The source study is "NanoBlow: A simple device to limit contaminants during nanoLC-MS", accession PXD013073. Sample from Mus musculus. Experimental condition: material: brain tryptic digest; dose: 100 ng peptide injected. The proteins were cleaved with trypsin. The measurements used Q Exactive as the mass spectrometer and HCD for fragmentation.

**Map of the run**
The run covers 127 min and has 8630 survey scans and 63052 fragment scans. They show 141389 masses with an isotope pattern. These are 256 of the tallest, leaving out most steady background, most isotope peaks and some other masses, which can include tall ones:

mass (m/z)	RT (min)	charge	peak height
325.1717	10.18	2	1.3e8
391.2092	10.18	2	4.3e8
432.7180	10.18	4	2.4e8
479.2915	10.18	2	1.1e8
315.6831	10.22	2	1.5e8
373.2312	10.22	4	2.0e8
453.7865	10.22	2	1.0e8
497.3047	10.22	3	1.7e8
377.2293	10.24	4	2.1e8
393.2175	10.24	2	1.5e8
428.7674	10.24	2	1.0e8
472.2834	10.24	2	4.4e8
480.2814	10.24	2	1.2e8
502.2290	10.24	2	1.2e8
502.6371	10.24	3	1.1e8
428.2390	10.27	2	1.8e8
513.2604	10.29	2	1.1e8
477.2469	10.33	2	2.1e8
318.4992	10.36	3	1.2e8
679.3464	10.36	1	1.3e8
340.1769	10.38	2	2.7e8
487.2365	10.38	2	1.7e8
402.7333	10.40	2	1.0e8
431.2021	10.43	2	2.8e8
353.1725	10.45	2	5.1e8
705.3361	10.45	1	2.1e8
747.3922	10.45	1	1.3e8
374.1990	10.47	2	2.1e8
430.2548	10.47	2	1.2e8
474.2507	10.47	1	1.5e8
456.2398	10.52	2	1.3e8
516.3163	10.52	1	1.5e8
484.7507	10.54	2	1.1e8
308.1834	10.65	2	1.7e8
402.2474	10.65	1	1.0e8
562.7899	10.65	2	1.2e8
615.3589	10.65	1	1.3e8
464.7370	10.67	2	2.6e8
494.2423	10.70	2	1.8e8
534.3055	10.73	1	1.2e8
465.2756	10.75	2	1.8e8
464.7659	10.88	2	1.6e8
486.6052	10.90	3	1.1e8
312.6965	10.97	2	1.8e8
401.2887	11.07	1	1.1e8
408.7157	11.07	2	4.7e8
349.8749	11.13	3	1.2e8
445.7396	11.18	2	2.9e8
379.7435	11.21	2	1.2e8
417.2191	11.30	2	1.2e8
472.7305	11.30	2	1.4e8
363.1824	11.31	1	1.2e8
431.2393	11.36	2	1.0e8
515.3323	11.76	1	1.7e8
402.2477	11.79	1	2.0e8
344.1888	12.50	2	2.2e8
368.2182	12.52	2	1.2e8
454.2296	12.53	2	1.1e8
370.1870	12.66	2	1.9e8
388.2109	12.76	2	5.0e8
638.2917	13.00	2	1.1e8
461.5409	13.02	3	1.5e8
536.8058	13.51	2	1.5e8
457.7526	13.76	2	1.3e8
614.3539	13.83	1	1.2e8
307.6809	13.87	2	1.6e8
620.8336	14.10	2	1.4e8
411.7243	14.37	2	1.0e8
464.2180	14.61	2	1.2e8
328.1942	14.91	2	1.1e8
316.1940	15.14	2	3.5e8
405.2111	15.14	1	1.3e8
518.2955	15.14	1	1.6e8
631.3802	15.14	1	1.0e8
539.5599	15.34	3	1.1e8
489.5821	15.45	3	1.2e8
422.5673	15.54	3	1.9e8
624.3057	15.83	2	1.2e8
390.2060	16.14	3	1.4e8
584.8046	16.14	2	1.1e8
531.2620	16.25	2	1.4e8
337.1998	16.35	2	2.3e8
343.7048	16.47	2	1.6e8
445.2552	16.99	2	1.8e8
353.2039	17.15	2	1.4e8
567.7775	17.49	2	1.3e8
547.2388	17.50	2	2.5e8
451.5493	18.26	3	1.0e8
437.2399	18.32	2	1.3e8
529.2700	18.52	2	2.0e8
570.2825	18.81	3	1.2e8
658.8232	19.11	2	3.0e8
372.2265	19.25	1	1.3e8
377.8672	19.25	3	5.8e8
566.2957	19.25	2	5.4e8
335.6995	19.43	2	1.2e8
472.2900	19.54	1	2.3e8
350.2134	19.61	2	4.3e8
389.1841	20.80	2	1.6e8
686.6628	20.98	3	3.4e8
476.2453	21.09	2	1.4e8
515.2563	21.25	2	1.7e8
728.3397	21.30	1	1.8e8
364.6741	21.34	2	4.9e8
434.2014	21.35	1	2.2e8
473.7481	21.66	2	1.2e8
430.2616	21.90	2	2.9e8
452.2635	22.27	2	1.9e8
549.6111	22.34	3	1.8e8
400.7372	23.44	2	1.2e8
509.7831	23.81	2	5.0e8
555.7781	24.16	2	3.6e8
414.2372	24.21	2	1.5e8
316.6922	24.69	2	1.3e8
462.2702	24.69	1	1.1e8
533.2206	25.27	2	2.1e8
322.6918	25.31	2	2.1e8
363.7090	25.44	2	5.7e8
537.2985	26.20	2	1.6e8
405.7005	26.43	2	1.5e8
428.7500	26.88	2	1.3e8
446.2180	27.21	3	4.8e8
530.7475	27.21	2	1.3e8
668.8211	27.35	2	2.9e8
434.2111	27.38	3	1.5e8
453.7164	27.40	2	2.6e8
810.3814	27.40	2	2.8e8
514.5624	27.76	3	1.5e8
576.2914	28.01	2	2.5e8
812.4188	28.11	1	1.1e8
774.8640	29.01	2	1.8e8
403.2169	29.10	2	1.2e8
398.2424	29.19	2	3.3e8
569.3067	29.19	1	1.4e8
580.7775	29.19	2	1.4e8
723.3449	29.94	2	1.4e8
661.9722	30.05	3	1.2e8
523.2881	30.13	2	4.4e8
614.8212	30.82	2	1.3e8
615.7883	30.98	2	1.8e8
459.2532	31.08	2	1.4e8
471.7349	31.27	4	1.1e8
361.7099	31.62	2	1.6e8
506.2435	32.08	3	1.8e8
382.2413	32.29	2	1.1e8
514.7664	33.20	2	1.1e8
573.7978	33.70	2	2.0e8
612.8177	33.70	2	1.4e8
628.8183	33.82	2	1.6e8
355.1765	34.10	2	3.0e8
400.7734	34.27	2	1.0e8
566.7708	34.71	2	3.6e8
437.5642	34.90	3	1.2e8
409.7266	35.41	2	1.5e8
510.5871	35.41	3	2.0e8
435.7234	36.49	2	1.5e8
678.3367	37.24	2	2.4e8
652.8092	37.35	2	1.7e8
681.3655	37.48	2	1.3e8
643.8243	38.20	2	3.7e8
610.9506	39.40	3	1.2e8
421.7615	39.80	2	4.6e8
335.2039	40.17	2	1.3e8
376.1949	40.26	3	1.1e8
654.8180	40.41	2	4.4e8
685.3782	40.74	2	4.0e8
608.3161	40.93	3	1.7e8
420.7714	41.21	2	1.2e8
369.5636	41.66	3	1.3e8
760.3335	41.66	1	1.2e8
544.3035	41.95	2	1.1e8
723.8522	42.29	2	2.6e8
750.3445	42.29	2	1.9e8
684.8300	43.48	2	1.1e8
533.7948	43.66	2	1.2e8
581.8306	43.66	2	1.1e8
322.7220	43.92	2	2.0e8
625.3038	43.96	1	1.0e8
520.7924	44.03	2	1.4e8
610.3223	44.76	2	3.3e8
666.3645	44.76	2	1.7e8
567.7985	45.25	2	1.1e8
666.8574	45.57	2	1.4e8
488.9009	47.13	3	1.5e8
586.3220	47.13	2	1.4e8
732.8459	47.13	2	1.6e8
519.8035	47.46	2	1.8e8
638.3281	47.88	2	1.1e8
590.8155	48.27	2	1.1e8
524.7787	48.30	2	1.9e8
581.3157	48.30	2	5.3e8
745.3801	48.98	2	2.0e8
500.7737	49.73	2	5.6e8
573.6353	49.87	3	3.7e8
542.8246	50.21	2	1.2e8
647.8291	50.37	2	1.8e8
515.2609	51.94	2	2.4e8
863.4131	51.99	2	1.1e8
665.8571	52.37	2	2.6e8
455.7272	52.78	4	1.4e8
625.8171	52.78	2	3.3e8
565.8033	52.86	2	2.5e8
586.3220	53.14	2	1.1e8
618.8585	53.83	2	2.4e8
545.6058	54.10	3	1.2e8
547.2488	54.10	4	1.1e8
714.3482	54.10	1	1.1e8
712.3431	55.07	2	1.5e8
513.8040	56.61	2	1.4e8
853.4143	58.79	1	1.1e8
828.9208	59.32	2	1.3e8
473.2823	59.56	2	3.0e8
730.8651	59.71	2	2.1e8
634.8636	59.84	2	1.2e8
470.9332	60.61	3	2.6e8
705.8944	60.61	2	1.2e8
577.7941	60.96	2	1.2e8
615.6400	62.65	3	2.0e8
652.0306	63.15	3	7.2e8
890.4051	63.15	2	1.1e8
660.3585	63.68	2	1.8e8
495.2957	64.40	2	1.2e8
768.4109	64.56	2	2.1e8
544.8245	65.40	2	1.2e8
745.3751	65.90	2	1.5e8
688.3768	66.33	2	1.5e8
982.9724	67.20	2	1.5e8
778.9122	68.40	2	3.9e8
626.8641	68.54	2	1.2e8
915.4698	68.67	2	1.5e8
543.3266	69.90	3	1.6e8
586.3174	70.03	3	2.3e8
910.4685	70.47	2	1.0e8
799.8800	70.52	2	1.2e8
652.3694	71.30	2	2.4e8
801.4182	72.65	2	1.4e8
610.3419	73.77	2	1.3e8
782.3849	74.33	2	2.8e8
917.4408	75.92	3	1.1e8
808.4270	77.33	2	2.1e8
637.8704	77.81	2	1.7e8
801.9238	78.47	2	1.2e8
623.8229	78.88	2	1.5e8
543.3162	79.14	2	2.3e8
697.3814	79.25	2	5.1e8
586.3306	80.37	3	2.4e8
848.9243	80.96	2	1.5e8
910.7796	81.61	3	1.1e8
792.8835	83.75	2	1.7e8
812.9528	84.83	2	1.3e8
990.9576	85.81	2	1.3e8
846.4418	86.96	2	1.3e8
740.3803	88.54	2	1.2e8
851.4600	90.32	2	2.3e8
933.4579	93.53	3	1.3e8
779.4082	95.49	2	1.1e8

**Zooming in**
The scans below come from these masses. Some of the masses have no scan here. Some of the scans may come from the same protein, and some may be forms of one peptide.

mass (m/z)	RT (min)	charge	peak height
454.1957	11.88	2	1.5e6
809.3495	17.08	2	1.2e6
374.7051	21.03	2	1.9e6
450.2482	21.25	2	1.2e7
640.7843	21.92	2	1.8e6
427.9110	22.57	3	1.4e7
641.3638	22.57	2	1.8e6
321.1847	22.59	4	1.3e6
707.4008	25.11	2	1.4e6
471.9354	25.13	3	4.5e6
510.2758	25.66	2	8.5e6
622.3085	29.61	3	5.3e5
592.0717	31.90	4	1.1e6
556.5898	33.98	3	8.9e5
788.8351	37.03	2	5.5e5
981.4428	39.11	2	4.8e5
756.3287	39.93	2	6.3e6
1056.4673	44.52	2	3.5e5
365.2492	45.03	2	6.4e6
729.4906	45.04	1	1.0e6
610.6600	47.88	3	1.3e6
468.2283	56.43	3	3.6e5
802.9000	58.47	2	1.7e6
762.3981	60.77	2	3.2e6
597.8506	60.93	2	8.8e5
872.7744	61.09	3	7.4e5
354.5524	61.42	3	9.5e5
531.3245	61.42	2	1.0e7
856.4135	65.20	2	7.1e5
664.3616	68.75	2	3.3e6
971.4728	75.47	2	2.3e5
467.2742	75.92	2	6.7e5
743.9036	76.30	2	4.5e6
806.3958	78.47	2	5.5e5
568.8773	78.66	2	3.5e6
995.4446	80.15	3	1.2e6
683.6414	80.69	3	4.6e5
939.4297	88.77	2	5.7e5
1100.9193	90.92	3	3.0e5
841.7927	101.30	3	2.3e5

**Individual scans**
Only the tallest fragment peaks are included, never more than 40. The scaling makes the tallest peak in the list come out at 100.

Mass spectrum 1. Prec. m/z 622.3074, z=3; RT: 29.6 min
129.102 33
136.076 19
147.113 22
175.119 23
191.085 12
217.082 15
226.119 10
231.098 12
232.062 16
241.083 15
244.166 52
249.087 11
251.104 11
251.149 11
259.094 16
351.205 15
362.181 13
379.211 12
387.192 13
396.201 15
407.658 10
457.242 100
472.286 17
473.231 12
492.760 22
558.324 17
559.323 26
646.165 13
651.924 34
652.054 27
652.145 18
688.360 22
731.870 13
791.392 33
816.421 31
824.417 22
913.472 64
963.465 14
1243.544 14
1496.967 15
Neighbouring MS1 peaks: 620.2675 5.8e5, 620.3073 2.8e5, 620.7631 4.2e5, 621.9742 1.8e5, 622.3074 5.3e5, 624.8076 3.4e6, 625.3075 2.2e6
Ions assigned: {"y1": 175.119, "b2": 217.082, "APG internal": 226.119, "y7-H2O++": 387.192, "y7++": 396.201, "y13++": 688.360, "y14++": 731.870, "y7": 791.392, "y16++": 824.417}
Putative IDs:
1. TDNASEVAITAPGTSHHR picked at isotope +1	fairly high

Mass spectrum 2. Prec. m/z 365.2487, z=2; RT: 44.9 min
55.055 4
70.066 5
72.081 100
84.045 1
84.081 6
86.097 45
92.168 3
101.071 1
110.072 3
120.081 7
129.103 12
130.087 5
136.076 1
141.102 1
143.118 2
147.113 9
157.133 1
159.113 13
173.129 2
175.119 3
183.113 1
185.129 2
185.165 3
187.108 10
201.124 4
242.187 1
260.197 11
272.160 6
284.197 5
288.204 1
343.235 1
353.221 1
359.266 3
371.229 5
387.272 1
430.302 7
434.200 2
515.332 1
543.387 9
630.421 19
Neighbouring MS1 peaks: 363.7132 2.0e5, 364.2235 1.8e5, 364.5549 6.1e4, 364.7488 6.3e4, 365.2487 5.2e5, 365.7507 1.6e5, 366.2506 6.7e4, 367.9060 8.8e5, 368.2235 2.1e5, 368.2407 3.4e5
Ions assigned: {"immonium V": 72.081, "immonium K-NH3": 84.081, "immonium L/I": 86.097, "y1-H2O": 129.103, "y1-NH3": 130.087, "y1": 147.113, "IA-CO internal": 157.133, "a2": 159.113, "SI-CO internal": 173.129, "SI-H2O internal": 183.113, "IA internal": 185.129, "b2": 187.108, "SI internal": 201.124, "y2-H2O": 242.187, "y2": 260.197, "SIA internal": 272.160, "IAV internal": 284.197, "a4": 343.235, "b4-H2O": 353.221, "y3": 359.266, "b4": 371.229, "y4": 430.302, "y5": 543.387, "y6": 630.421}
Putative IDs:
1. VSIAVIK	high

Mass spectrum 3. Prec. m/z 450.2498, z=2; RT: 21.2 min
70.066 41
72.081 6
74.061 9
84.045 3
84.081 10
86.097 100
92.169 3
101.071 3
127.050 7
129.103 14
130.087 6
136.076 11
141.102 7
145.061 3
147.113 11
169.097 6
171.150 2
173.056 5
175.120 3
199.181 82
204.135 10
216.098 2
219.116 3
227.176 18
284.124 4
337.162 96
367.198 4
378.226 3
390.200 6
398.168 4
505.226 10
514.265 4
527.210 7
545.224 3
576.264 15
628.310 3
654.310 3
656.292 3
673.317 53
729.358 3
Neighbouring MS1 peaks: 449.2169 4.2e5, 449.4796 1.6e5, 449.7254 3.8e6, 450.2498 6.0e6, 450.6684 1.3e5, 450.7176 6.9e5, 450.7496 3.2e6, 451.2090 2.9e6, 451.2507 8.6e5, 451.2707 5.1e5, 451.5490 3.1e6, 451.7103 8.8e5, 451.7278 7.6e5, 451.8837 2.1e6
Ions assigned: {"immonium P": 70.066, "immonium E-H2O": 84.045, "immonium K-NH3": 84.081, "immonium L/I": 86.097, "y1-H2O": 129.103, "y1-NH3": 130.087, "PA-CO internal": 141.102, "y1": 147.113, "PA internal": 169.097, "a2": 199.181, "b2": 227.176, "PAD internal": 284.124, "y6++": 337.162, "y3": 390.200, "PADN internal": 398.168, "y4": 505.226, "PADNE internal": 527.210, "y5": 576.264, "y6-NH3": 656.292, "y6": 673.317}
Putative IDs:
1. LIPADNEK	high

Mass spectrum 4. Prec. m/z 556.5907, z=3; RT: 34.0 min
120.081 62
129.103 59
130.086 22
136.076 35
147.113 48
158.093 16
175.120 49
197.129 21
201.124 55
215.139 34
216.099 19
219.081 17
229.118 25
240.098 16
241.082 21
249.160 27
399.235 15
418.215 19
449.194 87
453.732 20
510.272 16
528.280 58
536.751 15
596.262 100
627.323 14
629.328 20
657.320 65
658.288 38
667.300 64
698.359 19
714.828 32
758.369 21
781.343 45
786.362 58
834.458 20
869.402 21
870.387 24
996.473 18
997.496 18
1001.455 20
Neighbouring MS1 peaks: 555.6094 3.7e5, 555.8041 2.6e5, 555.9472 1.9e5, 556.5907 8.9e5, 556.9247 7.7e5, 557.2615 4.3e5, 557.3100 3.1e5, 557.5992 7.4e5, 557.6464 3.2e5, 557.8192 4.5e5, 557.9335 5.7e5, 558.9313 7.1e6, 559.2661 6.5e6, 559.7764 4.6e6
Ions assigned: {"immonium F": 120.081, "y1-NH3": 158.093, "y1": 175.120, "TN internal": 216.099, "b3": 399.235, "y3": 449.194, "b4-H2O": 510.272, "b4": 528.280, "b9++": 536.751, "y4": 596.262, "a5": 629.328, "b5": 657.320, "y5": 667.300, "a6": 758.369, "y6": 781.343, "b6": 786.362, "b7-H2O": 869.402, "b7-NH3": 870.387, "b8": 1001.455}
Putative IDs:
1. RELEEETNAFNC(cam)R	high

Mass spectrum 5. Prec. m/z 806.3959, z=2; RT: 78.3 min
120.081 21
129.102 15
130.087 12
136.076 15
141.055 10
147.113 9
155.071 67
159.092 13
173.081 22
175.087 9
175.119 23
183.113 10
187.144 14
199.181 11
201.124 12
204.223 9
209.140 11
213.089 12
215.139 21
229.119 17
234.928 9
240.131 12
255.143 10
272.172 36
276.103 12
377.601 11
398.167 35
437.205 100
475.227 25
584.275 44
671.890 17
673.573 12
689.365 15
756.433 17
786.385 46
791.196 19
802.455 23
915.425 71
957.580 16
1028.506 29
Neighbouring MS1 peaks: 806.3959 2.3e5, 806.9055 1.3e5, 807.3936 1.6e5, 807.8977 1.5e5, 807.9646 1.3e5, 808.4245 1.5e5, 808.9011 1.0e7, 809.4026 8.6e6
Ions assigned: {"immonium F": 120.081, "y1": 175.119, "LD-CO internal": 201.124, "LD internal": 229.119, "y2-NH3": 255.143, "y2": 272.172, "b4": 437.205, "b5": 584.275, "y7": 786.385, "y8": 915.425, "y9": 1028.506}
Putative IDs:
1. (pyro)-QPLDFIEGNQNTPR	fairly high

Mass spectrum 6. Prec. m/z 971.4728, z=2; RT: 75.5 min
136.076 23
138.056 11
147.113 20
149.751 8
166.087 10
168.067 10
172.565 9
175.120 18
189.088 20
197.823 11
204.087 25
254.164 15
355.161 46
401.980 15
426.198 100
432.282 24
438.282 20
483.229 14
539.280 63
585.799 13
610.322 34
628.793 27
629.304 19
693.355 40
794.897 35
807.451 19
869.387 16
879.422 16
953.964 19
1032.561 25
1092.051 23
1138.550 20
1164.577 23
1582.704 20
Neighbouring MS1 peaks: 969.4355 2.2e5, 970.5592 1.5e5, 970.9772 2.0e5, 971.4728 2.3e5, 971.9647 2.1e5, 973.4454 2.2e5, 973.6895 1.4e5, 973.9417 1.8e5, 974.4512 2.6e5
Ions assigned: none
Putative IDs: no confident match

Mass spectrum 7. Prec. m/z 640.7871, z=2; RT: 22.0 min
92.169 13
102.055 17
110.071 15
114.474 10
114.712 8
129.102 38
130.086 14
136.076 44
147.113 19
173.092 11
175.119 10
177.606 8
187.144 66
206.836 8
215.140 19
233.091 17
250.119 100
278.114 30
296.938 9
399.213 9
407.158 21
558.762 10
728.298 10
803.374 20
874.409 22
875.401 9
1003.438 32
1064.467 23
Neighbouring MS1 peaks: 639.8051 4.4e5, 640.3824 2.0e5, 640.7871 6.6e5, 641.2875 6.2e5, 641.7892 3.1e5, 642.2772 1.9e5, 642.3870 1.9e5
Ions assigned: {"immonium E": 102.055, "immonium H": 110.071, "y1-H2O": 129.102, "y1-NH3": 130.086, "immonium Y": 136.076, "y1": 147.113, "a2": 250.119, "b2": 278.114, "b3": 407.158, "y7": 803.374, "y8": 874.409}
Putative IDs:
1. NYEASMSHVDK	fairly high

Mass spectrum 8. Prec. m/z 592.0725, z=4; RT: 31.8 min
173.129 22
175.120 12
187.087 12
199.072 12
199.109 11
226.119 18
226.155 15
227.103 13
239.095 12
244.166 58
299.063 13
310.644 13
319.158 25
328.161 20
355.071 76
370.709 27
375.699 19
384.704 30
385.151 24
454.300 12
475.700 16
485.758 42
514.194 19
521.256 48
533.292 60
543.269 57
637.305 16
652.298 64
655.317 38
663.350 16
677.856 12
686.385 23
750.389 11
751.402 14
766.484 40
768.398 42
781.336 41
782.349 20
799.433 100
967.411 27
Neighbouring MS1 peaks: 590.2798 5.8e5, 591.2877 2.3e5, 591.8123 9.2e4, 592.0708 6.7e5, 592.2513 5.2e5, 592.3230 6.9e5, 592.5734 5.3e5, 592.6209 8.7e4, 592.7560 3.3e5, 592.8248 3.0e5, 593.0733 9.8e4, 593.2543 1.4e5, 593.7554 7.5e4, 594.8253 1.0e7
Ions assigned: {"PE-CO internal": 199.109, "b3-NH3": 226.119, "y2-H2O": 226.155, "PE internal": 227.103, "y2": 244.166, "b7-H2O++": 319.158, "b7++": 328.161, "b8-H2O++": 375.699, "b8++": 384.704, "y4": 454.300, "y14+++": 533.292, "b7-H2O": 637.305, "b7": 655.317, "y12++": 686.385, "b8-H2O": 750.389, "y7": 766.484, "b8": 768.398, "y14++": 799.433}
Putative IDs:
1. KGGHSSTLPESFENKPSKPIPK	fairly high

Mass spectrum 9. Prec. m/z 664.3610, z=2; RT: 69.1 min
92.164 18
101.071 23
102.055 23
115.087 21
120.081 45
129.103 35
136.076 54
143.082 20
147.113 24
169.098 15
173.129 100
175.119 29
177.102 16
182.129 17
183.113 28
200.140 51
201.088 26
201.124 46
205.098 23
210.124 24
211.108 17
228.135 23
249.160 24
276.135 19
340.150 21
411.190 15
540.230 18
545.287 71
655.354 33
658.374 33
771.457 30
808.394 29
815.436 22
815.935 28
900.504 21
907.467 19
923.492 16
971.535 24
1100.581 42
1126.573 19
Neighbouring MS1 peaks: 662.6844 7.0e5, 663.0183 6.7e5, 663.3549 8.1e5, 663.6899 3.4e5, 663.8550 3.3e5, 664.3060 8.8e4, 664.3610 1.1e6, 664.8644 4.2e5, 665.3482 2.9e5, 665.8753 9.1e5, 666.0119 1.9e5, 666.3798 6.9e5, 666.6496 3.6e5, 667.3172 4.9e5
Ions assigned: {"a1": 101.071, "immonium E": 102.055, "y1": 175.119, "a2": 200.140, "EA internal": 201.088, "b2-H2O": 210.124, "b2-NH3": 211.108, "b2": 228.135, "b3-NH3": 340.150, "b4-NH3": 411.190, "b5-NH3": 540.230, "y4": 545.287, "p-H2O++": 655.354, "y5": 658.374, "y6": 771.457, "y7": 900.504, "y8": 971.535, "y9": 1100.581}
Putative IDs:
1. QVEAELLPC(cam)LR	high

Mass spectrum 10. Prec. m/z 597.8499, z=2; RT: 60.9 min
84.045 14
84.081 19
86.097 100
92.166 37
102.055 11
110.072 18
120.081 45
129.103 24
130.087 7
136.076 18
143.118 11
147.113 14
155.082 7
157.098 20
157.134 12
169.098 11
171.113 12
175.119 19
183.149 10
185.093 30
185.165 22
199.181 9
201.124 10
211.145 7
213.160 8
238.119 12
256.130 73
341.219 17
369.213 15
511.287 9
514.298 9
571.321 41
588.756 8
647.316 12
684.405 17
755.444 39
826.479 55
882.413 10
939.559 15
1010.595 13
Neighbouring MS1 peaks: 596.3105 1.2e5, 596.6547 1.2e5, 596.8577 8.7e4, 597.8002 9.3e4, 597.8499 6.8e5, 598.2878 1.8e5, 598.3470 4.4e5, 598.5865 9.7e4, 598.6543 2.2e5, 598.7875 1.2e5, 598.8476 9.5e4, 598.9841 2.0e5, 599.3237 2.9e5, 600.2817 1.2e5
Ions assigned: {"immonium E-H2O": 84.045, "immonium L/I": 86.097, "immonium E": 102.055, "LG-CO internal": 143.118, "GP internal": 155.082, "a2": 157.098, "PA internal": 169.098, "LG internal": 171.113, "y1": 175.119, "PI-CO internal": 183.149, "b2": 185.093, "PI internal": 211.145, "b3-H2O": 238.119, "b3": 256.130, "a4": 341.219, "b4": 369.213, "b6": 511.287, "y4": 514.298, "y5": 571.321, "y6": 684.405, "y7": 755.444, "y8": 826.479, "y9": 939.559, "y10": 1010.595}
Putative IDs:
1. SPAIAALGPIER	high

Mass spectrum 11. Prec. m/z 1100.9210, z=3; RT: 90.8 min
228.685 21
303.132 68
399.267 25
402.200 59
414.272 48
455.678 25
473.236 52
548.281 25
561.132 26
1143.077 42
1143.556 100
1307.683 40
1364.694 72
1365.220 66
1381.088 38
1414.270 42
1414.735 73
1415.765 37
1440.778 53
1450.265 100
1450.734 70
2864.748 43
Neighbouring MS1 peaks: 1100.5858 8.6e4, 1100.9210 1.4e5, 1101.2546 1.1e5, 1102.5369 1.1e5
Ions assigned: {"b3": 303.132, "b4": 402.200, "y4": 414.272, "b5": 473.236, "y26++": 1307.683, "y27++": 1365.220, "y28++": 1414.735, "y14": 1440.778, "y29++": 1450.265}
Putative IDs:
1. STNVAVDSGGFDELGGLLKPTVASQN(deam)QSLPVAK	very low
2. STNVAVDSGGFDELGGLLKPTVASQ(deam)NQSLPVAK	very low
3. STNVAVDSGGFDELGGLLKPTVASQNQ(deam)SLPVAK	very low
Same sequence; the site is what is uncertain.

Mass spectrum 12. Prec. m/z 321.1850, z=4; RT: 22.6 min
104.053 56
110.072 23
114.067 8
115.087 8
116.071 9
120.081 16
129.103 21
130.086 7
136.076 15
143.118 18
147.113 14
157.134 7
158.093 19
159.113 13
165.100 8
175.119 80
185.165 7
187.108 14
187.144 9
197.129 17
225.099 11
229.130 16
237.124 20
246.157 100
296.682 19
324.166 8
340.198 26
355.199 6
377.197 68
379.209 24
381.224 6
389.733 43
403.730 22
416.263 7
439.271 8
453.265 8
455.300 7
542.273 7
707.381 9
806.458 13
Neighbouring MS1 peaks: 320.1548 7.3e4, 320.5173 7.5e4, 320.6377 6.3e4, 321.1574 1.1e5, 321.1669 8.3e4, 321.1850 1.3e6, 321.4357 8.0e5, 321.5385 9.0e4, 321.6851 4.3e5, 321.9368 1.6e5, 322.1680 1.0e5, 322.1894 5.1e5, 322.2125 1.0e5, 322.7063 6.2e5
Ions assigned: {"immonium M": 104.053, "immonium H": 110.072, "y1-NH3": 158.093, "a2": 159.113, "y1": 175.119, "b2": 187.108, "SH internal": 225.099, "y2-NH3": 229.130, "y2": 246.157, "b3": 324.166, "PSGL internal": 355.199, "y3": 377.197, "b8++": 403.730, "b9++": 453.265, "b8": 806.458}
Putative IDs:
1. VSHKPSGLVMAR	high

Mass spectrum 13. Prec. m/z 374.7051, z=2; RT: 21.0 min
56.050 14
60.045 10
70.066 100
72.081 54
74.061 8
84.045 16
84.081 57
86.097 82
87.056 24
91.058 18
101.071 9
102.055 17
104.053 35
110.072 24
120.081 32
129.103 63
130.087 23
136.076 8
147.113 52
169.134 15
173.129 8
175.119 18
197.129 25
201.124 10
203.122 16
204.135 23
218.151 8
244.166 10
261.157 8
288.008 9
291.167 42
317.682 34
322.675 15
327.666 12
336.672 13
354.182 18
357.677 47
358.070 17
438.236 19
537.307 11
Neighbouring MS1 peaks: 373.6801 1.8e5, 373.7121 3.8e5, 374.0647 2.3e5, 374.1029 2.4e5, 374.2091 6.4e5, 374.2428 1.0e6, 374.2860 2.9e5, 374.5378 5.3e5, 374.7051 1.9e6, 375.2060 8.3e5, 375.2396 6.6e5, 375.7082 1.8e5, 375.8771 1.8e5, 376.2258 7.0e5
Ions assigned: {"immonium S": 60.045, "immonium P": 70.066, "immonium V": 72.081, "immonium K-NH3": 84.081, "a1": 87.056, "immonium F": 120.081, "y1-H2O": 129.103, "y1-NH3": 130.087, "y1": 147.113, "PV-CO internal": 169.134, "PV internal": 197.129, "y2": 204.135, "y3": 291.167, "y6++": 317.682, "y4": 438.236, "y5": 537.307}
Putative IDs:
1. NPVFSGK	high

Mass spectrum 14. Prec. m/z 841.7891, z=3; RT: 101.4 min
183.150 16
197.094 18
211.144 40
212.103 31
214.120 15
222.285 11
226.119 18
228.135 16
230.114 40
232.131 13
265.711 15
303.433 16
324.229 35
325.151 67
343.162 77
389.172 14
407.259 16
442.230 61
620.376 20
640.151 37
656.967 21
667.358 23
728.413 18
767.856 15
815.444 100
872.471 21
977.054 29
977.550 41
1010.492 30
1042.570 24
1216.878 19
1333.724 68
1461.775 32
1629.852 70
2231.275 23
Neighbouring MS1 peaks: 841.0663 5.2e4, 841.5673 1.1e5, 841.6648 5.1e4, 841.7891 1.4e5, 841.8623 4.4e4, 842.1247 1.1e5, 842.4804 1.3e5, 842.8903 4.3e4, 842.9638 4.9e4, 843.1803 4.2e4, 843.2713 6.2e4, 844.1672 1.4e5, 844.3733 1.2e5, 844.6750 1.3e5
Ions assigned: {"PL-CO internal": 183.150, "b2-H2O": 197.094, "PL internal": 211.144, "TQ-H2O internal": 212.103, "PAG internal": 226.119, "QV internal": 228.135, "TQ internal": 230.114, "PLL internal": 324.229, "b3-H2O": 325.151, "b3": 343.162, "b4": 442.230, "y12++": 667.358, "y16++": 815.444, "y19++": 977.054, "y19++ isotope": 977.550, "y9": 1010.492, "y12": 1333.724, "y14": 1461.775, "y16": 1629.852}
Putative IDs:
1. (ac)-ATQVEPLLPAGAPLLQAEEHGLAR	fairly high

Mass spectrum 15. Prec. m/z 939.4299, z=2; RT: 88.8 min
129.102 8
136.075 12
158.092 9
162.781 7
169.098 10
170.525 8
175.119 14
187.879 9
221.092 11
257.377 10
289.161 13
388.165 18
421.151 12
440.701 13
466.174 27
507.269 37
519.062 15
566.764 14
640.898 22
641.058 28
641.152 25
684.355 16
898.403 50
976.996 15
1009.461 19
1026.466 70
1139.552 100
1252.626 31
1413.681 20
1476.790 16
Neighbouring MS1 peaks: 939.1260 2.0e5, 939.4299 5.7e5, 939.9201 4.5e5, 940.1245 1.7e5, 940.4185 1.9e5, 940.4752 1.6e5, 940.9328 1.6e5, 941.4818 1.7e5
Ions assigned: {"immonium Y": 136.075, "y1-NH3": 158.092, "y1": 175.119, "b2": 221.092, "y2": 289.161, "NC(cam)L internal": 388.165, "y7-H2O++": 440.701, "b4": 466.174, "y4": 507.269, "y7": 898.403, "y8": 1026.466, "y9": 1139.552, "y10": 1252.626}
Putative IDs:
1. YGMNC(cam)LIQFEDFANR	high

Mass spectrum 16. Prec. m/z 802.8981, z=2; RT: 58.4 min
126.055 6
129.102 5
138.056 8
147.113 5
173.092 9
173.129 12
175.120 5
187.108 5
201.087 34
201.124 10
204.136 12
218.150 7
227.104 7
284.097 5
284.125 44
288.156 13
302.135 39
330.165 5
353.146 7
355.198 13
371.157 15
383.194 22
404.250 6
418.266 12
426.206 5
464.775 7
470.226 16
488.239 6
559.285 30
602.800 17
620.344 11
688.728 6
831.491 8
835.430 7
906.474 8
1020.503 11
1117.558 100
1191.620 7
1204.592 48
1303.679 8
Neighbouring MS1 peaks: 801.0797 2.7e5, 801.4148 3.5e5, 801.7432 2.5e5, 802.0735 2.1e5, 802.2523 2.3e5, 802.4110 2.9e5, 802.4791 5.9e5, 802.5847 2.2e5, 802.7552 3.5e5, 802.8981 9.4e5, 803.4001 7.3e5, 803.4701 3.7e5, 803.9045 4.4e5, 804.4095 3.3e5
Ions assigned: {"y1-H2O": 129.102, "y1": 147.113, "a2": 173.092, "TV-CO internal": 173.129, "y2-NH3": 187.108, "b2": 201.087, "TV internal": 201.124, "y2": 204.136, "b3-H2O": 284.125, "TVS internal": 288.156, "b3": 302.135, "ETV internal": 330.165, "SPGE internal": 371.157, "b4-H2O": 383.194, "y4": 418.266, "b5-H2O": 470.226, "b5": 488.239, "y11++": 559.285, "y12++": 602.800, "y6": 620.344, "y10": 1020.503, "y11": 1117.558, "y12": 1204.592, "y13": 1303.679}
Putative IDs:
1. AETVSPGEVDAMTLGK	high

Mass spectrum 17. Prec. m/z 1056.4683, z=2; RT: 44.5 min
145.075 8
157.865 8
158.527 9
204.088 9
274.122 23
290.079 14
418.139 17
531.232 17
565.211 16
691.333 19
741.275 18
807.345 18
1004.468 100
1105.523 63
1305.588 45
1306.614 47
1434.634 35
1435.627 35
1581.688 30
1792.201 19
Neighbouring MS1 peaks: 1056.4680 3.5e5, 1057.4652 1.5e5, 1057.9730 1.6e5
Ions assigned: {"b2": 274.122, "C(cam)E internal": 290.079, "C(cam)EQ internal": 418.139, "b4": 531.232, "C(cam)EQF internal": 565.211, "y6": 691.333, "b6": 807.345, "y9": 1004.468, "y10": 1105.523, "y12": 1305.588, "y13": 1434.634, "y13 isotope": 1435.627, "y14": 1581.688}
Putative IDs:
1. IC(cam)EQFEAETPTDSEATQR	fairly high

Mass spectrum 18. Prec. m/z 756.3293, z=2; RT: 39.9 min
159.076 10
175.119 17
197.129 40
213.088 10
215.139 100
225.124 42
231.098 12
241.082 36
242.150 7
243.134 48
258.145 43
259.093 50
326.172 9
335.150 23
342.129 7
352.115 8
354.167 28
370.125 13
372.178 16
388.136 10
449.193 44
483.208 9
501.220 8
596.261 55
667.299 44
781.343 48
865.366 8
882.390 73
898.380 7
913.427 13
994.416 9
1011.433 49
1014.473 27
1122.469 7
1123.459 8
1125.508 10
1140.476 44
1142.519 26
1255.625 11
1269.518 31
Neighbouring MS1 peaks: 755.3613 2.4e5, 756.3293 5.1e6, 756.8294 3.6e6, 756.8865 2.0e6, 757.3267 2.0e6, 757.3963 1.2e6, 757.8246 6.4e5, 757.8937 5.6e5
Relative to scan 4, this peptide measures about 156.11 Da lighter. Recurring here: scan 4's y1, y3, y4, y5 and y6. Moved by the same mass: scan 4's b3 to 243.134 (b2 here), b4 to 372.178 (b3 here), b5 to 501.220 (b4 here).
Ions assigned: {"y1": 175.119, "ET-H2O internal": 213.088, "a2": 215.139, "b2-H2O": 225.124, "ET internal": 231.098, "EE-H2O internal": 241.082, "b2": 243.134, "EE internal": 259.093, "y2": 335.150, "b3-H2O": 354.167, "EEE-H2O internal": 370.125, "b3": 372.178, "EEE internal": 388.136, "y3": 449.193, "b4-H2O": 483.208, "b4": 501.220, "y4": 596.261, "y5": 667.299, "y6": 781.343, "y7-NH3": 865.366, "y7": 882.390, "b8-H2O": 898.380, "y8-NH3": 994.416, "y8": 1011.433, "y9-H2O": 1122.469, "y9-NH3": 1123.459, "y9": 1140.476, "y10": 1269.518}
Putative IDs:
1. ELEEETNAFNC(cam)R	high
Looks chimeric with: TGVIQTSTEQSFSK (2+, m/z 756.88): b2 159.076, b3 258.145, y8 913.427, y9 1014.473, y11 1255.625

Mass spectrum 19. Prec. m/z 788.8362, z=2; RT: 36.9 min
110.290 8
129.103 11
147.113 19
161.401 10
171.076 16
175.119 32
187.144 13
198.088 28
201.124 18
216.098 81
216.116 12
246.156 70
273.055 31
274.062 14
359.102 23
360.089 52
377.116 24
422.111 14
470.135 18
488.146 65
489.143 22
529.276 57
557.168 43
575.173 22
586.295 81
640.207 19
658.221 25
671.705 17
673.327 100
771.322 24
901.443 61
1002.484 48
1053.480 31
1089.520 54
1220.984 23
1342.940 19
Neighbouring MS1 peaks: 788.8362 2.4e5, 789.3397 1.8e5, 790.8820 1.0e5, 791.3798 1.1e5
Ions assigned: {"y1": 175.119, "SQ-H2O internal": 198.088, "SQ internal": 216.098, "y2": 246.156, "b2": 273.055, "b3": 360.089, "b4-H2O": 470.135, "b4": 488.146, "y5": 529.276, "b5-H2O": 557.168, "b5": 575.173, "y6": 586.295, "b6-H2O": 658.221, "y7": 673.327, "y8-NH3": 771.322, "y9": 901.443, "y10": 1002.484, "y11": 1089.520}
Putative IDs:
1. C(pyrocam)ESQSTLDSGPGEAR	medium

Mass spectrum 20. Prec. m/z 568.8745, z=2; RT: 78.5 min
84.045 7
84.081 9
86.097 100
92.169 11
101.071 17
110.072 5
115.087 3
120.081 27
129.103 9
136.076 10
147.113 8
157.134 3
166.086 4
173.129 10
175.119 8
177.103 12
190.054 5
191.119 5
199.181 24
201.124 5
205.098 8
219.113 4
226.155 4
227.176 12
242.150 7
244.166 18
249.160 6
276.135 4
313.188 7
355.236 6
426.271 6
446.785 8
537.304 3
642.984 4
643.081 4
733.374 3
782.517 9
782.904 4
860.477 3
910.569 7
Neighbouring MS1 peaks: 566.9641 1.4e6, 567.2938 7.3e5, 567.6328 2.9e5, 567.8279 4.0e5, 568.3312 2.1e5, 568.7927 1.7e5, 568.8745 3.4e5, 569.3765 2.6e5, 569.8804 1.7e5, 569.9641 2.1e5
Ions assigned: {"immonium Q-NH3": 84.045, "immonium K-NH3": 84.081, "immonium L/I": 86.097, "immonium Q": 101.071, "y1-H2O": 129.103, "y1": 147.113, "a2": 199.181, "y2-H2O": 226.155, "b2": 227.176, "LQ internal": 242.150, "y2": 244.166, "LQA internal": 313.188, "b3": 355.236, "b4": 426.271, "y7": 782.517, "y8": 910.569}
Putative IDs:
1. ILQAIQLLPK	high

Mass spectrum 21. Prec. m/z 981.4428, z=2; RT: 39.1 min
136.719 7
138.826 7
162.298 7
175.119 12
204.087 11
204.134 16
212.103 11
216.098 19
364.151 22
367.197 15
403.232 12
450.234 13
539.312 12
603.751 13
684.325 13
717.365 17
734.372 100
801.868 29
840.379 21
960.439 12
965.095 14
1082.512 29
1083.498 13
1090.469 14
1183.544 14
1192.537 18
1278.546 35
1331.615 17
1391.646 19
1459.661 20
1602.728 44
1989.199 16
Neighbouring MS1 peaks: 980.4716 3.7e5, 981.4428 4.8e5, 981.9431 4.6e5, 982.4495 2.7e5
Ions assigned: {"y2": 204.134, "y3": 367.197, "b7": 684.325, "y14++": 801.868, "y7": 840.379, "y9": 1090.469, "y11": 1278.546, "y12": 1391.646, "y14": 1602.728}
Putative IDs:
1. GSSQPNLSTSYSEQEYGK	fairly high

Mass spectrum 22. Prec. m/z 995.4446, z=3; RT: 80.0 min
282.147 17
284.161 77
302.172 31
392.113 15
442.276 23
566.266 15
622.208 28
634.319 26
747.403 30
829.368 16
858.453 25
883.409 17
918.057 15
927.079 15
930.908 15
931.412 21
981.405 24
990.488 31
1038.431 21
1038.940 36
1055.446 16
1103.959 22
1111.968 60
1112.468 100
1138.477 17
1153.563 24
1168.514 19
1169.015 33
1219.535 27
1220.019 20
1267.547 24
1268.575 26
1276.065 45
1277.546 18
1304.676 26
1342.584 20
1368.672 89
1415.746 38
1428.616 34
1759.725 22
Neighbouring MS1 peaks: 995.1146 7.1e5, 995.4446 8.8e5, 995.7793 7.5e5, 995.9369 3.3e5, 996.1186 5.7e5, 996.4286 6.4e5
Ions assigned: {"b3-H2O": 284.161, "b3": 302.172, "y6": 829.368, "y15++": 930.908, "y15++ isotope": 931.412, "y16++": 981.405, "y17++": 1038.940, "y18-NH3++": 1103.959, "y18++": 1112.468, "b20-NH3++": 1138.477, "y19++": 1169.015, "y20++": 1219.535, "b22-NH3++": 1267.547, "b22++": 1276.065, "y14": 1759.725}
Putative IDs:
1. STLMNTLFN(deam)TTFETEEASHHEEC(cam)VR	medium
2. STLMNTLFNTTFETEEASHHEEC(cam)VR picked at isotope +1	very low
Deamidation and a 13C precursor both add about 1 Da.

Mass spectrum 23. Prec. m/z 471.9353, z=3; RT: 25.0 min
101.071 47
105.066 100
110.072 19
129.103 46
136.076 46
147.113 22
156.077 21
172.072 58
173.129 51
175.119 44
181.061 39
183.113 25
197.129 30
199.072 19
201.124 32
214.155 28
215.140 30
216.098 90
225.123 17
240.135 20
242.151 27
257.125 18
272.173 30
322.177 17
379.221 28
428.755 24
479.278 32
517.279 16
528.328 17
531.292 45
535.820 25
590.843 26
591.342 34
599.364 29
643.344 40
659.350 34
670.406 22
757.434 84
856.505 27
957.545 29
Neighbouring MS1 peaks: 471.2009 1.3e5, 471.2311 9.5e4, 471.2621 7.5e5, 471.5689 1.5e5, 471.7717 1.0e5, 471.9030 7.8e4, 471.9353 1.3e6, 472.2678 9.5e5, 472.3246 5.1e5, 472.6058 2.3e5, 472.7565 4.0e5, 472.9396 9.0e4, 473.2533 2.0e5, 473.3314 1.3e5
Ions assigned: {"immonium Q": 101.071, "TV-CO internal": 173.129, "y1": 175.119, "TV-H2O internal": 183.113, "LT-H2O internal": 197.129, "b2-NH3": 199.072, "TV internal": 201.124, "QL-CO internal": 214.155, "LT internal": 215.140, "b2": 216.098, "QL internal": 242.151, "QQ internal": 257.125, "y2": 272.173, "y7++": 379.221, "y8++": 428.755, "y9++": 479.278, "y4": 528.328, "y10++": 535.820, "y11-H2O++": 590.843, "y11-NH3++": 591.342, "y5": 599.364, "y6": 670.406, "y7": 757.434, "y8": 856.505, "y9": 957.545}
Putative IDs:
1. SQQLTVSAAQKPR	high

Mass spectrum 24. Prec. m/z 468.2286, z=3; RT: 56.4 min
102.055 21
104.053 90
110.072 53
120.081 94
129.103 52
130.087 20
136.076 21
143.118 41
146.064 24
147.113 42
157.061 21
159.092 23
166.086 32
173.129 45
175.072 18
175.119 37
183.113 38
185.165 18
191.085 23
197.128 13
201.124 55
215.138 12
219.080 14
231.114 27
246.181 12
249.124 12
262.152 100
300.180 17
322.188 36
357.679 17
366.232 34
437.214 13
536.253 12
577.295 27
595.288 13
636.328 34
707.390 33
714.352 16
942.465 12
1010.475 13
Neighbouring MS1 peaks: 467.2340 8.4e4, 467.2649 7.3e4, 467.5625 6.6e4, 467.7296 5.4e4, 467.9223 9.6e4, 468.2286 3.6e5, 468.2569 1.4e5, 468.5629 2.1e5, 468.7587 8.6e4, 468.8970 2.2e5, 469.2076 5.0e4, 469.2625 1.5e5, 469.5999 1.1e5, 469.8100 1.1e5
Ions assigned: {"immonium E": 102.055, "immonium M": 104.053, "immonium H": 110.072, "y1": 175.119, "a2": 191.085, "b2": 219.080, "y2": 262.152, "y6++": 357.679, "y9++": 536.253, "y5": 577.295, "y6": 714.352, "y8": 942.465}
Putative IDs:
1. MSLEDLHSLDSR	high

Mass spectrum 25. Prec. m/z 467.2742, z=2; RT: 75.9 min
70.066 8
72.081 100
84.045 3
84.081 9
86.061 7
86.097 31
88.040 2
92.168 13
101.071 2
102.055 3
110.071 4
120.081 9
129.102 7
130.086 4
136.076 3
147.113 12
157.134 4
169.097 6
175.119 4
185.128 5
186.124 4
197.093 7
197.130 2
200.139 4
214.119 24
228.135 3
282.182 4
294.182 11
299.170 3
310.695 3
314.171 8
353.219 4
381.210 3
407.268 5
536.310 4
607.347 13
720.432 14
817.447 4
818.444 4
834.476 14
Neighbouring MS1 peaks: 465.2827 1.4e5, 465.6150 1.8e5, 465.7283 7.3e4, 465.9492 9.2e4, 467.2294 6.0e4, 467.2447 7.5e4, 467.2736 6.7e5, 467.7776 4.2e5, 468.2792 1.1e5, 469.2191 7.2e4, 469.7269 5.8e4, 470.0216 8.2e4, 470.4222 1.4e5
Ions assigned: {"immonium V": 72.081, "immonium E-H2O": 84.045, "immonium K-NH3": 84.081, "immonium L/I": 86.097, "immonium E": 102.055, "immonium F": 120.081, "y1-H2O": 129.102, "y1-NH3": 130.086, "y1": 147.113, "LA-CO internal": 157.134, "LA internal": 185.128, "a2": 186.124, "b2-NH3": 197.093, "NL-CO internal": 200.139, "b2": 214.119, "NL internal": 228.135, "y2": 294.182, "NLA internal": 299.170, "LAE internal": 314.171, "y3": 407.268, "y4": 536.310, "y5": 607.347, "y6": 720.432, "y7-NH3": 817.447, "y7": 834.476}
Putative IDs:
1. VNLAELFK	high

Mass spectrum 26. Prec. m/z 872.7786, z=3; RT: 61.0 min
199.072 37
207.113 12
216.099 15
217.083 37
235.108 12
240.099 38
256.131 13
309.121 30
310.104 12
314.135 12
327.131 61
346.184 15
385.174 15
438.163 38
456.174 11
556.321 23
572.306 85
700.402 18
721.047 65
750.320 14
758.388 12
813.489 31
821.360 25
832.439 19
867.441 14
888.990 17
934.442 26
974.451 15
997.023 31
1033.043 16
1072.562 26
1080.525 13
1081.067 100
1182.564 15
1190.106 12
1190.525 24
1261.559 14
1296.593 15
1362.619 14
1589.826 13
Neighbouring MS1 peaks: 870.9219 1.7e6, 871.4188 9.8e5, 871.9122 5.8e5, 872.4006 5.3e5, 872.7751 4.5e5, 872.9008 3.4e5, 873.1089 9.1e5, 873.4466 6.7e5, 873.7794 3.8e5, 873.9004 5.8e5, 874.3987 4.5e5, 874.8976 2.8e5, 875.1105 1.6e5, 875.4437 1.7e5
Ions assigned: {"SE-H2O internal": 199.072, "QS internal": 216.099, "SE internal": 217.083, "b2": 240.099, "PAS internal": 256.131, "b3-H2O": 309.121, "b3-NH3": 310.104, "SEP internal": 314.135, "b3": 327.131, "SEPA internal": 385.174, "b4-H2O": 438.163, "b4": 456.174, "y5": 572.306, "y6": 700.402, "y7": 813.489, "y15++": 832.439, "y16++": 888.990, "y18++": 997.023, "y20-NH3++": 1072.562, "y20++": 1081.067, "y14-NH3": 1589.826}
Putative IDs:
1. (pyro)-QQSEPASELGHSLNENVLKPAQEK	fairly high

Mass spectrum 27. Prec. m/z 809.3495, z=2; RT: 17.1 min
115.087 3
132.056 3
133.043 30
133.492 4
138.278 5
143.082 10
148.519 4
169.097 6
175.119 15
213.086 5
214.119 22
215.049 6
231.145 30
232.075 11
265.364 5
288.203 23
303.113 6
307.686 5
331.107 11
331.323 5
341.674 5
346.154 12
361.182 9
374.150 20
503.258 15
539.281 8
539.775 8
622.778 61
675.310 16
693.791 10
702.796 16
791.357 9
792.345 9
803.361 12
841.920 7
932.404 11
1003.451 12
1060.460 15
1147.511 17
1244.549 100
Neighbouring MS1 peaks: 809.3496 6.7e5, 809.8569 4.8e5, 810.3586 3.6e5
Ions assigned: {"a2": 115.087, "immonium C(cam)": 133.043, "b2": 143.082, "y1": 175.119, "b3": 214.119, "AC(cam) internal": 232.075, "AAC(cam) internal": 303.113, "a4": 346.154, "y3": 361.182, "b4": 374.150, "y5": 503.258, "y13++": 622.778, "y7": 675.310, "y14-H2O++": 693.791, "y14++": 702.796, "y8": 803.361, "y9": 932.404, "y10": 1003.451, "y11": 1060.460, "y12": 1147.511, "y13": 1244.549}
Putative IDs:
1. AAAC(cam)PSGAEQGDAAGER	high

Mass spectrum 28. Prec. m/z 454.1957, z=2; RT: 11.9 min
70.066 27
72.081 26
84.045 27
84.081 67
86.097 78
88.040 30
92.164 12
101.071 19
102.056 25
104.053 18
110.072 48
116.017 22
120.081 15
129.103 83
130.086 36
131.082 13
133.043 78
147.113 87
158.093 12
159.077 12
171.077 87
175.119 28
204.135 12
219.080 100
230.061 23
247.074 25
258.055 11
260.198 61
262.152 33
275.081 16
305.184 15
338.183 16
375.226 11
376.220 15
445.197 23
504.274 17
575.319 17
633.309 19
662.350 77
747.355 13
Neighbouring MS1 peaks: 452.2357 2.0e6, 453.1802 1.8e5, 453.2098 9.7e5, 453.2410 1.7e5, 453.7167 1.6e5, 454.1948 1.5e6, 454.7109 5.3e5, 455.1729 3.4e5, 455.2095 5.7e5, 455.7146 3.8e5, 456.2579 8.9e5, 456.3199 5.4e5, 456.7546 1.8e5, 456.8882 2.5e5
Ions assigned: {"immonium E-H2O": 84.045, "immonium K-NH3": 84.081, "immonium L/I": 86.097, "immonium D": 88.040, "immonium E": 102.056, "y1-H2O": 129.103, "y1-NH3": 130.086, "a1": 133.043, "y1": 147.113, "b2-NH3": 258.055, "y2": 260.198, "b2": 275.081, "y3": 375.226, "y5": 633.309, "y6": 747.355}
Putative IDs:
1. C(cam)NEEDLK	high
Looks chimeric with: DMSAQATGK (2+, m/z 454.71): y2 204.135, b2 247.074, y3 305.184, y4 376.220, y6 575.319, y7 662.350

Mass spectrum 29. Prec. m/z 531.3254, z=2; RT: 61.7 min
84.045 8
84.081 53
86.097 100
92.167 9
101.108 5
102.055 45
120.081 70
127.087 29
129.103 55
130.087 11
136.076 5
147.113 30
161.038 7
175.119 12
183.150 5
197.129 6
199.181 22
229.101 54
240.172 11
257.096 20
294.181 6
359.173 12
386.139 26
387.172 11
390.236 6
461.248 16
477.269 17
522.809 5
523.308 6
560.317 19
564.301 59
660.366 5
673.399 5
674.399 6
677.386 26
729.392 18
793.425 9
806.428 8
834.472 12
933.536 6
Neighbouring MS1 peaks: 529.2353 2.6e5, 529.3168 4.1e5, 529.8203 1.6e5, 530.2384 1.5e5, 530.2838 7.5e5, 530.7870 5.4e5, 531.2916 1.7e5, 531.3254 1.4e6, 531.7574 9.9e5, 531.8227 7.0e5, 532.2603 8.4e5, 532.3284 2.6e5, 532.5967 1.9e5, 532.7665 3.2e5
Against scan 25, the neutral mass is about 128.10 Da heavier. The peaks in common include scan 25's y1, y2 and y7.
Ions assigned: {"immonium E-H2O": 84.045, "immonium K-NH3": 84.081, "immonium L/I": 86.097, "a1": 101.108, "immonium E": 102.055, "immonium F": 120.081, "y1-H2O": 129.103, "y1-NH3": 130.087, "y1": 147.113, "y2": 294.181, "y3-NH3": 390.236, "p-NH3++": 522.809, "y7": 834.472, "y8": 933.536}
Putative IDs:
1. KVNLAELFK	high

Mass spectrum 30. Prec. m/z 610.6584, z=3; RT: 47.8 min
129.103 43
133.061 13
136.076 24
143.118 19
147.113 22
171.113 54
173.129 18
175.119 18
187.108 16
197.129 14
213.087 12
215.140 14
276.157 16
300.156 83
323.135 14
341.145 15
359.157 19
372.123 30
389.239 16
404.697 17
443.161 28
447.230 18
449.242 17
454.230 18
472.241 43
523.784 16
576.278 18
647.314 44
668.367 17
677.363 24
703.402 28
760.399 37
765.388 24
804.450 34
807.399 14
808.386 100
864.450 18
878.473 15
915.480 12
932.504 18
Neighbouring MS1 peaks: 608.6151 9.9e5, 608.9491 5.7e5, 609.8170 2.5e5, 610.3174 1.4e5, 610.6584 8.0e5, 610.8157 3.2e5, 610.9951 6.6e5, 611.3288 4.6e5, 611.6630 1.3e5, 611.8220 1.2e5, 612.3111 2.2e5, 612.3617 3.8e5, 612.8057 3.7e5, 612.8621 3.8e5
Ions assigned: {"y1-H2O": 129.103, "y1": 147.113, "y2": 276.157, "b3-H2O": 341.145, "b3": 359.157, "y3": 389.239, "b4-H2O": 454.230, "b4": 472.241, "b6": 668.367, "y6": 703.402, "y7": 804.450, "y8-NH3": 915.480, "y8": 932.504}
Putative IDs:
1. DDKIPVTEQTSQVIEK	high

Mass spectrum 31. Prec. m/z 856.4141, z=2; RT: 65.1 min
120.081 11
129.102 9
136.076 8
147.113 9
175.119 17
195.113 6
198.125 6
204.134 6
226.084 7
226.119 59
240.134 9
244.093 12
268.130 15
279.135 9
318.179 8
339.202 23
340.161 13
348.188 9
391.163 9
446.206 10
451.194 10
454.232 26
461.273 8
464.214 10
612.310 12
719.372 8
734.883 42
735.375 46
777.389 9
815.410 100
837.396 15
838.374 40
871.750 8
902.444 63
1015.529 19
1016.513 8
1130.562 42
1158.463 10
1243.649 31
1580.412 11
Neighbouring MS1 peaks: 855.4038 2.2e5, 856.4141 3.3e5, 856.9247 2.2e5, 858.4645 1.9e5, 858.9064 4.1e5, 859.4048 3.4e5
Ions assigned: {"y1-H2O": 129.102, "y1": 147.113, "PP internal": 195.113, "PQ-CO internal": 198.125, "b2-H2O": 226.084, "PQ internal": 226.119, "b2": 244.093, "PQL internal": 339.202, "NPQ internal": 340.161, "y4": 348.188, "b4-H2O": 451.194, "PQLD internal": 454.232, "y5": 461.273, "y14++": 734.883, "y8": 815.410, "y9": 902.444, "y10": 1015.529, "y11": 1130.562, "y12": 1243.649}
Putative IDs:
1. ENPQLDISPPC(cam)LGGSK	fairly high

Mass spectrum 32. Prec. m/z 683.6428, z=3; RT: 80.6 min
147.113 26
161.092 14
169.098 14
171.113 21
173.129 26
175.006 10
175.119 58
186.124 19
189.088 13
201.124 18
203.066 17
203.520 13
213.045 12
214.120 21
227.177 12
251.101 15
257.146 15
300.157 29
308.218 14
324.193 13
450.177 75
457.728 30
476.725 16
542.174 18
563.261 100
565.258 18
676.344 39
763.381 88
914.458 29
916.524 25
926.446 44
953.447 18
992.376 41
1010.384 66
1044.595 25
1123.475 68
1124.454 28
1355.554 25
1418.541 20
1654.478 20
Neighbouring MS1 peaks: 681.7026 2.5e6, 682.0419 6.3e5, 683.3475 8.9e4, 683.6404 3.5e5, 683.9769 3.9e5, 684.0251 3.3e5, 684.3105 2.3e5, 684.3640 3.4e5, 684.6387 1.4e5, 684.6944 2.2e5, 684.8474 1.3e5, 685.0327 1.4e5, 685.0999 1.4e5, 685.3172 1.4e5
Ions assigned: {"SL-CO internal": 173.129, "y1": 175.119, "SL internal": 201.124, "b2": 203.066, "LL internal": 227.177, "YS internal": 251.101, "y3": 450.177, "y4": 563.261, "y5": 676.344, "y6": 763.381, "y7": 926.446, "b9-H2O": 992.376, "b9": 1010.384, "b10": 1123.475, "b12-H2O": 1355.554}
Putative IDs:
1. SDAYDHYSAIYSLLC(cam)DR	high

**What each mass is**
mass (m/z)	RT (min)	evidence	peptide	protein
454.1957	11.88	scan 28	C(cam)NEEDLK	Tollip
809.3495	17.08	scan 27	AAAC(cam)PSGAEQGDAAGER	Nptxr
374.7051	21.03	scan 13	NPVFSGK	Gprin1
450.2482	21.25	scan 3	LIPADNEK	Dlat
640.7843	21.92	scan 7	NYEASMSHVDK	Inpp5a
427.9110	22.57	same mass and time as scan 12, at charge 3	VSHKPSGLVMAR	Map2k1
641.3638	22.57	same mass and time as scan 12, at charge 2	VSHKPSGLVMAR	Map2k1
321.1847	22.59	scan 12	VSHKPSGLVMAR	Map2k1
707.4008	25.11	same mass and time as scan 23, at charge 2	SQQLTVSAAQKPR	Syngap1
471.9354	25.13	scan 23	SQQLTVSAAQKPR	Syngap1
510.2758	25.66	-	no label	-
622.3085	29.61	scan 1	TDNASEVAITAPGTSHHR picked at isotope +1	Anks1b
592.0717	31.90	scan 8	KGGHSSTLPESFENKPSKPIPK	Anks1b
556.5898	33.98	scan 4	RELEEETNAFNC(cam)R	Septin8
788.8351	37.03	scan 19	C(pyrocam)ESQSTLDSGPGEAR (uncertain)	Nptx1, if the peptide is right
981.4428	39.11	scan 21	GSSQPNLSTSYSEQEYGK	Epn2
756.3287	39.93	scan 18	ELEEETNAFNC(cam)R	Septin8
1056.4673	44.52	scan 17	IC(cam)EQFEAETPTDSEATQR	Pex19
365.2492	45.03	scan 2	VSIAVIK	Map2k1
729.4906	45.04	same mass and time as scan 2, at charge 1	VSIAVIK	Map2k1
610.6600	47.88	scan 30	DDKIPVTEQTSQVIEK	Lnpk
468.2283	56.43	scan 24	MSLEDLHSLDSR	Cyld
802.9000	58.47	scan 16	AETVSPGEVDAMTLGK	Gprin1
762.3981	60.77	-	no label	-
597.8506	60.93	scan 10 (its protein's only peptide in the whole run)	SPAIAALGPIER	Pmpcb (rests on one peptide)
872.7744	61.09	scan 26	(pyro)-QQSEPASELGHSLNENVLKPAQEK	a variant or close relative of Arfgap1
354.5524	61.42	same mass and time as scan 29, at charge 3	KVNLAELFK	Prdx5
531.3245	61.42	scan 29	KVNLAELFK	Prdx5
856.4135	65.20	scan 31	ENPQLDISPPC(cam)LGGSK	Bola1
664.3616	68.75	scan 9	QVEAELLPC(cam)LR	Akr7a2
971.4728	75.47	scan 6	no label	-
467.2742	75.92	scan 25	VNLAELFK	Prdx5
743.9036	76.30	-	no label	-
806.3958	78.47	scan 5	(pyro)-QPLDFIEGNQNTPR	Plcl1
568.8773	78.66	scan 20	ILQAIQLLPK	Anks1b
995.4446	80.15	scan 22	STLMNTLFN(deam)TTFETEEASHHEEC(cam)VR (uncertain)	Septin8, if the peptide is right
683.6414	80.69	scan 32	SDAYDHYSAIYSLLC(cam)DR	Sik3
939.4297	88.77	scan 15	YGMNC(cam)LIQFEDFANR	Me1
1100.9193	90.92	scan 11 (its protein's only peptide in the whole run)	STNVAVDSGGFDELGGLLKPTVASQN(deam)QSLPVAK (only a guess)	Picalm, if the peptide is right (rests on one peptide)
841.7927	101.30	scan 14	(ac)-ATQVEPLLPAGAPLLQAEEHGLAR	Larp1

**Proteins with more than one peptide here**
- Scans 1, 8 and 20: 3 peptides of Ankyrin repeat and sterile alpha motif domain-containing protein 1B (Anks1b, Q8BIZ1). These scans cover residues 479-496, 865-874 and 1193-1214 of its 1259 residues.
- Scans 2 and 12: 2 peptides of Dual specificity mitogen-activated protein kinase kinase 1 (Map2k1, P31938). These scans cover residues 85-96 and 169-175 of its 393 residues.
- Scans 4 and 18: 2 peptides of Septin-8 (Septin8, Q8CHH9). These scans cover residues 389-401 of its 429 residues. Scan 22 may belong here too.
- Scans 13 and 16: 2 peptides of G protein-regulated inducer of neurite outgrowth 1 (Gprin1, Q3UNH4). These scans cover residues 99-105 and 491-506 of its 932 residues.
- Scans 25 and 29: 2 peptides of Peroxiredoxin-5, mitochondrial (Prdx5, P99029). These scans cover residues 71-79 of its 210 residues.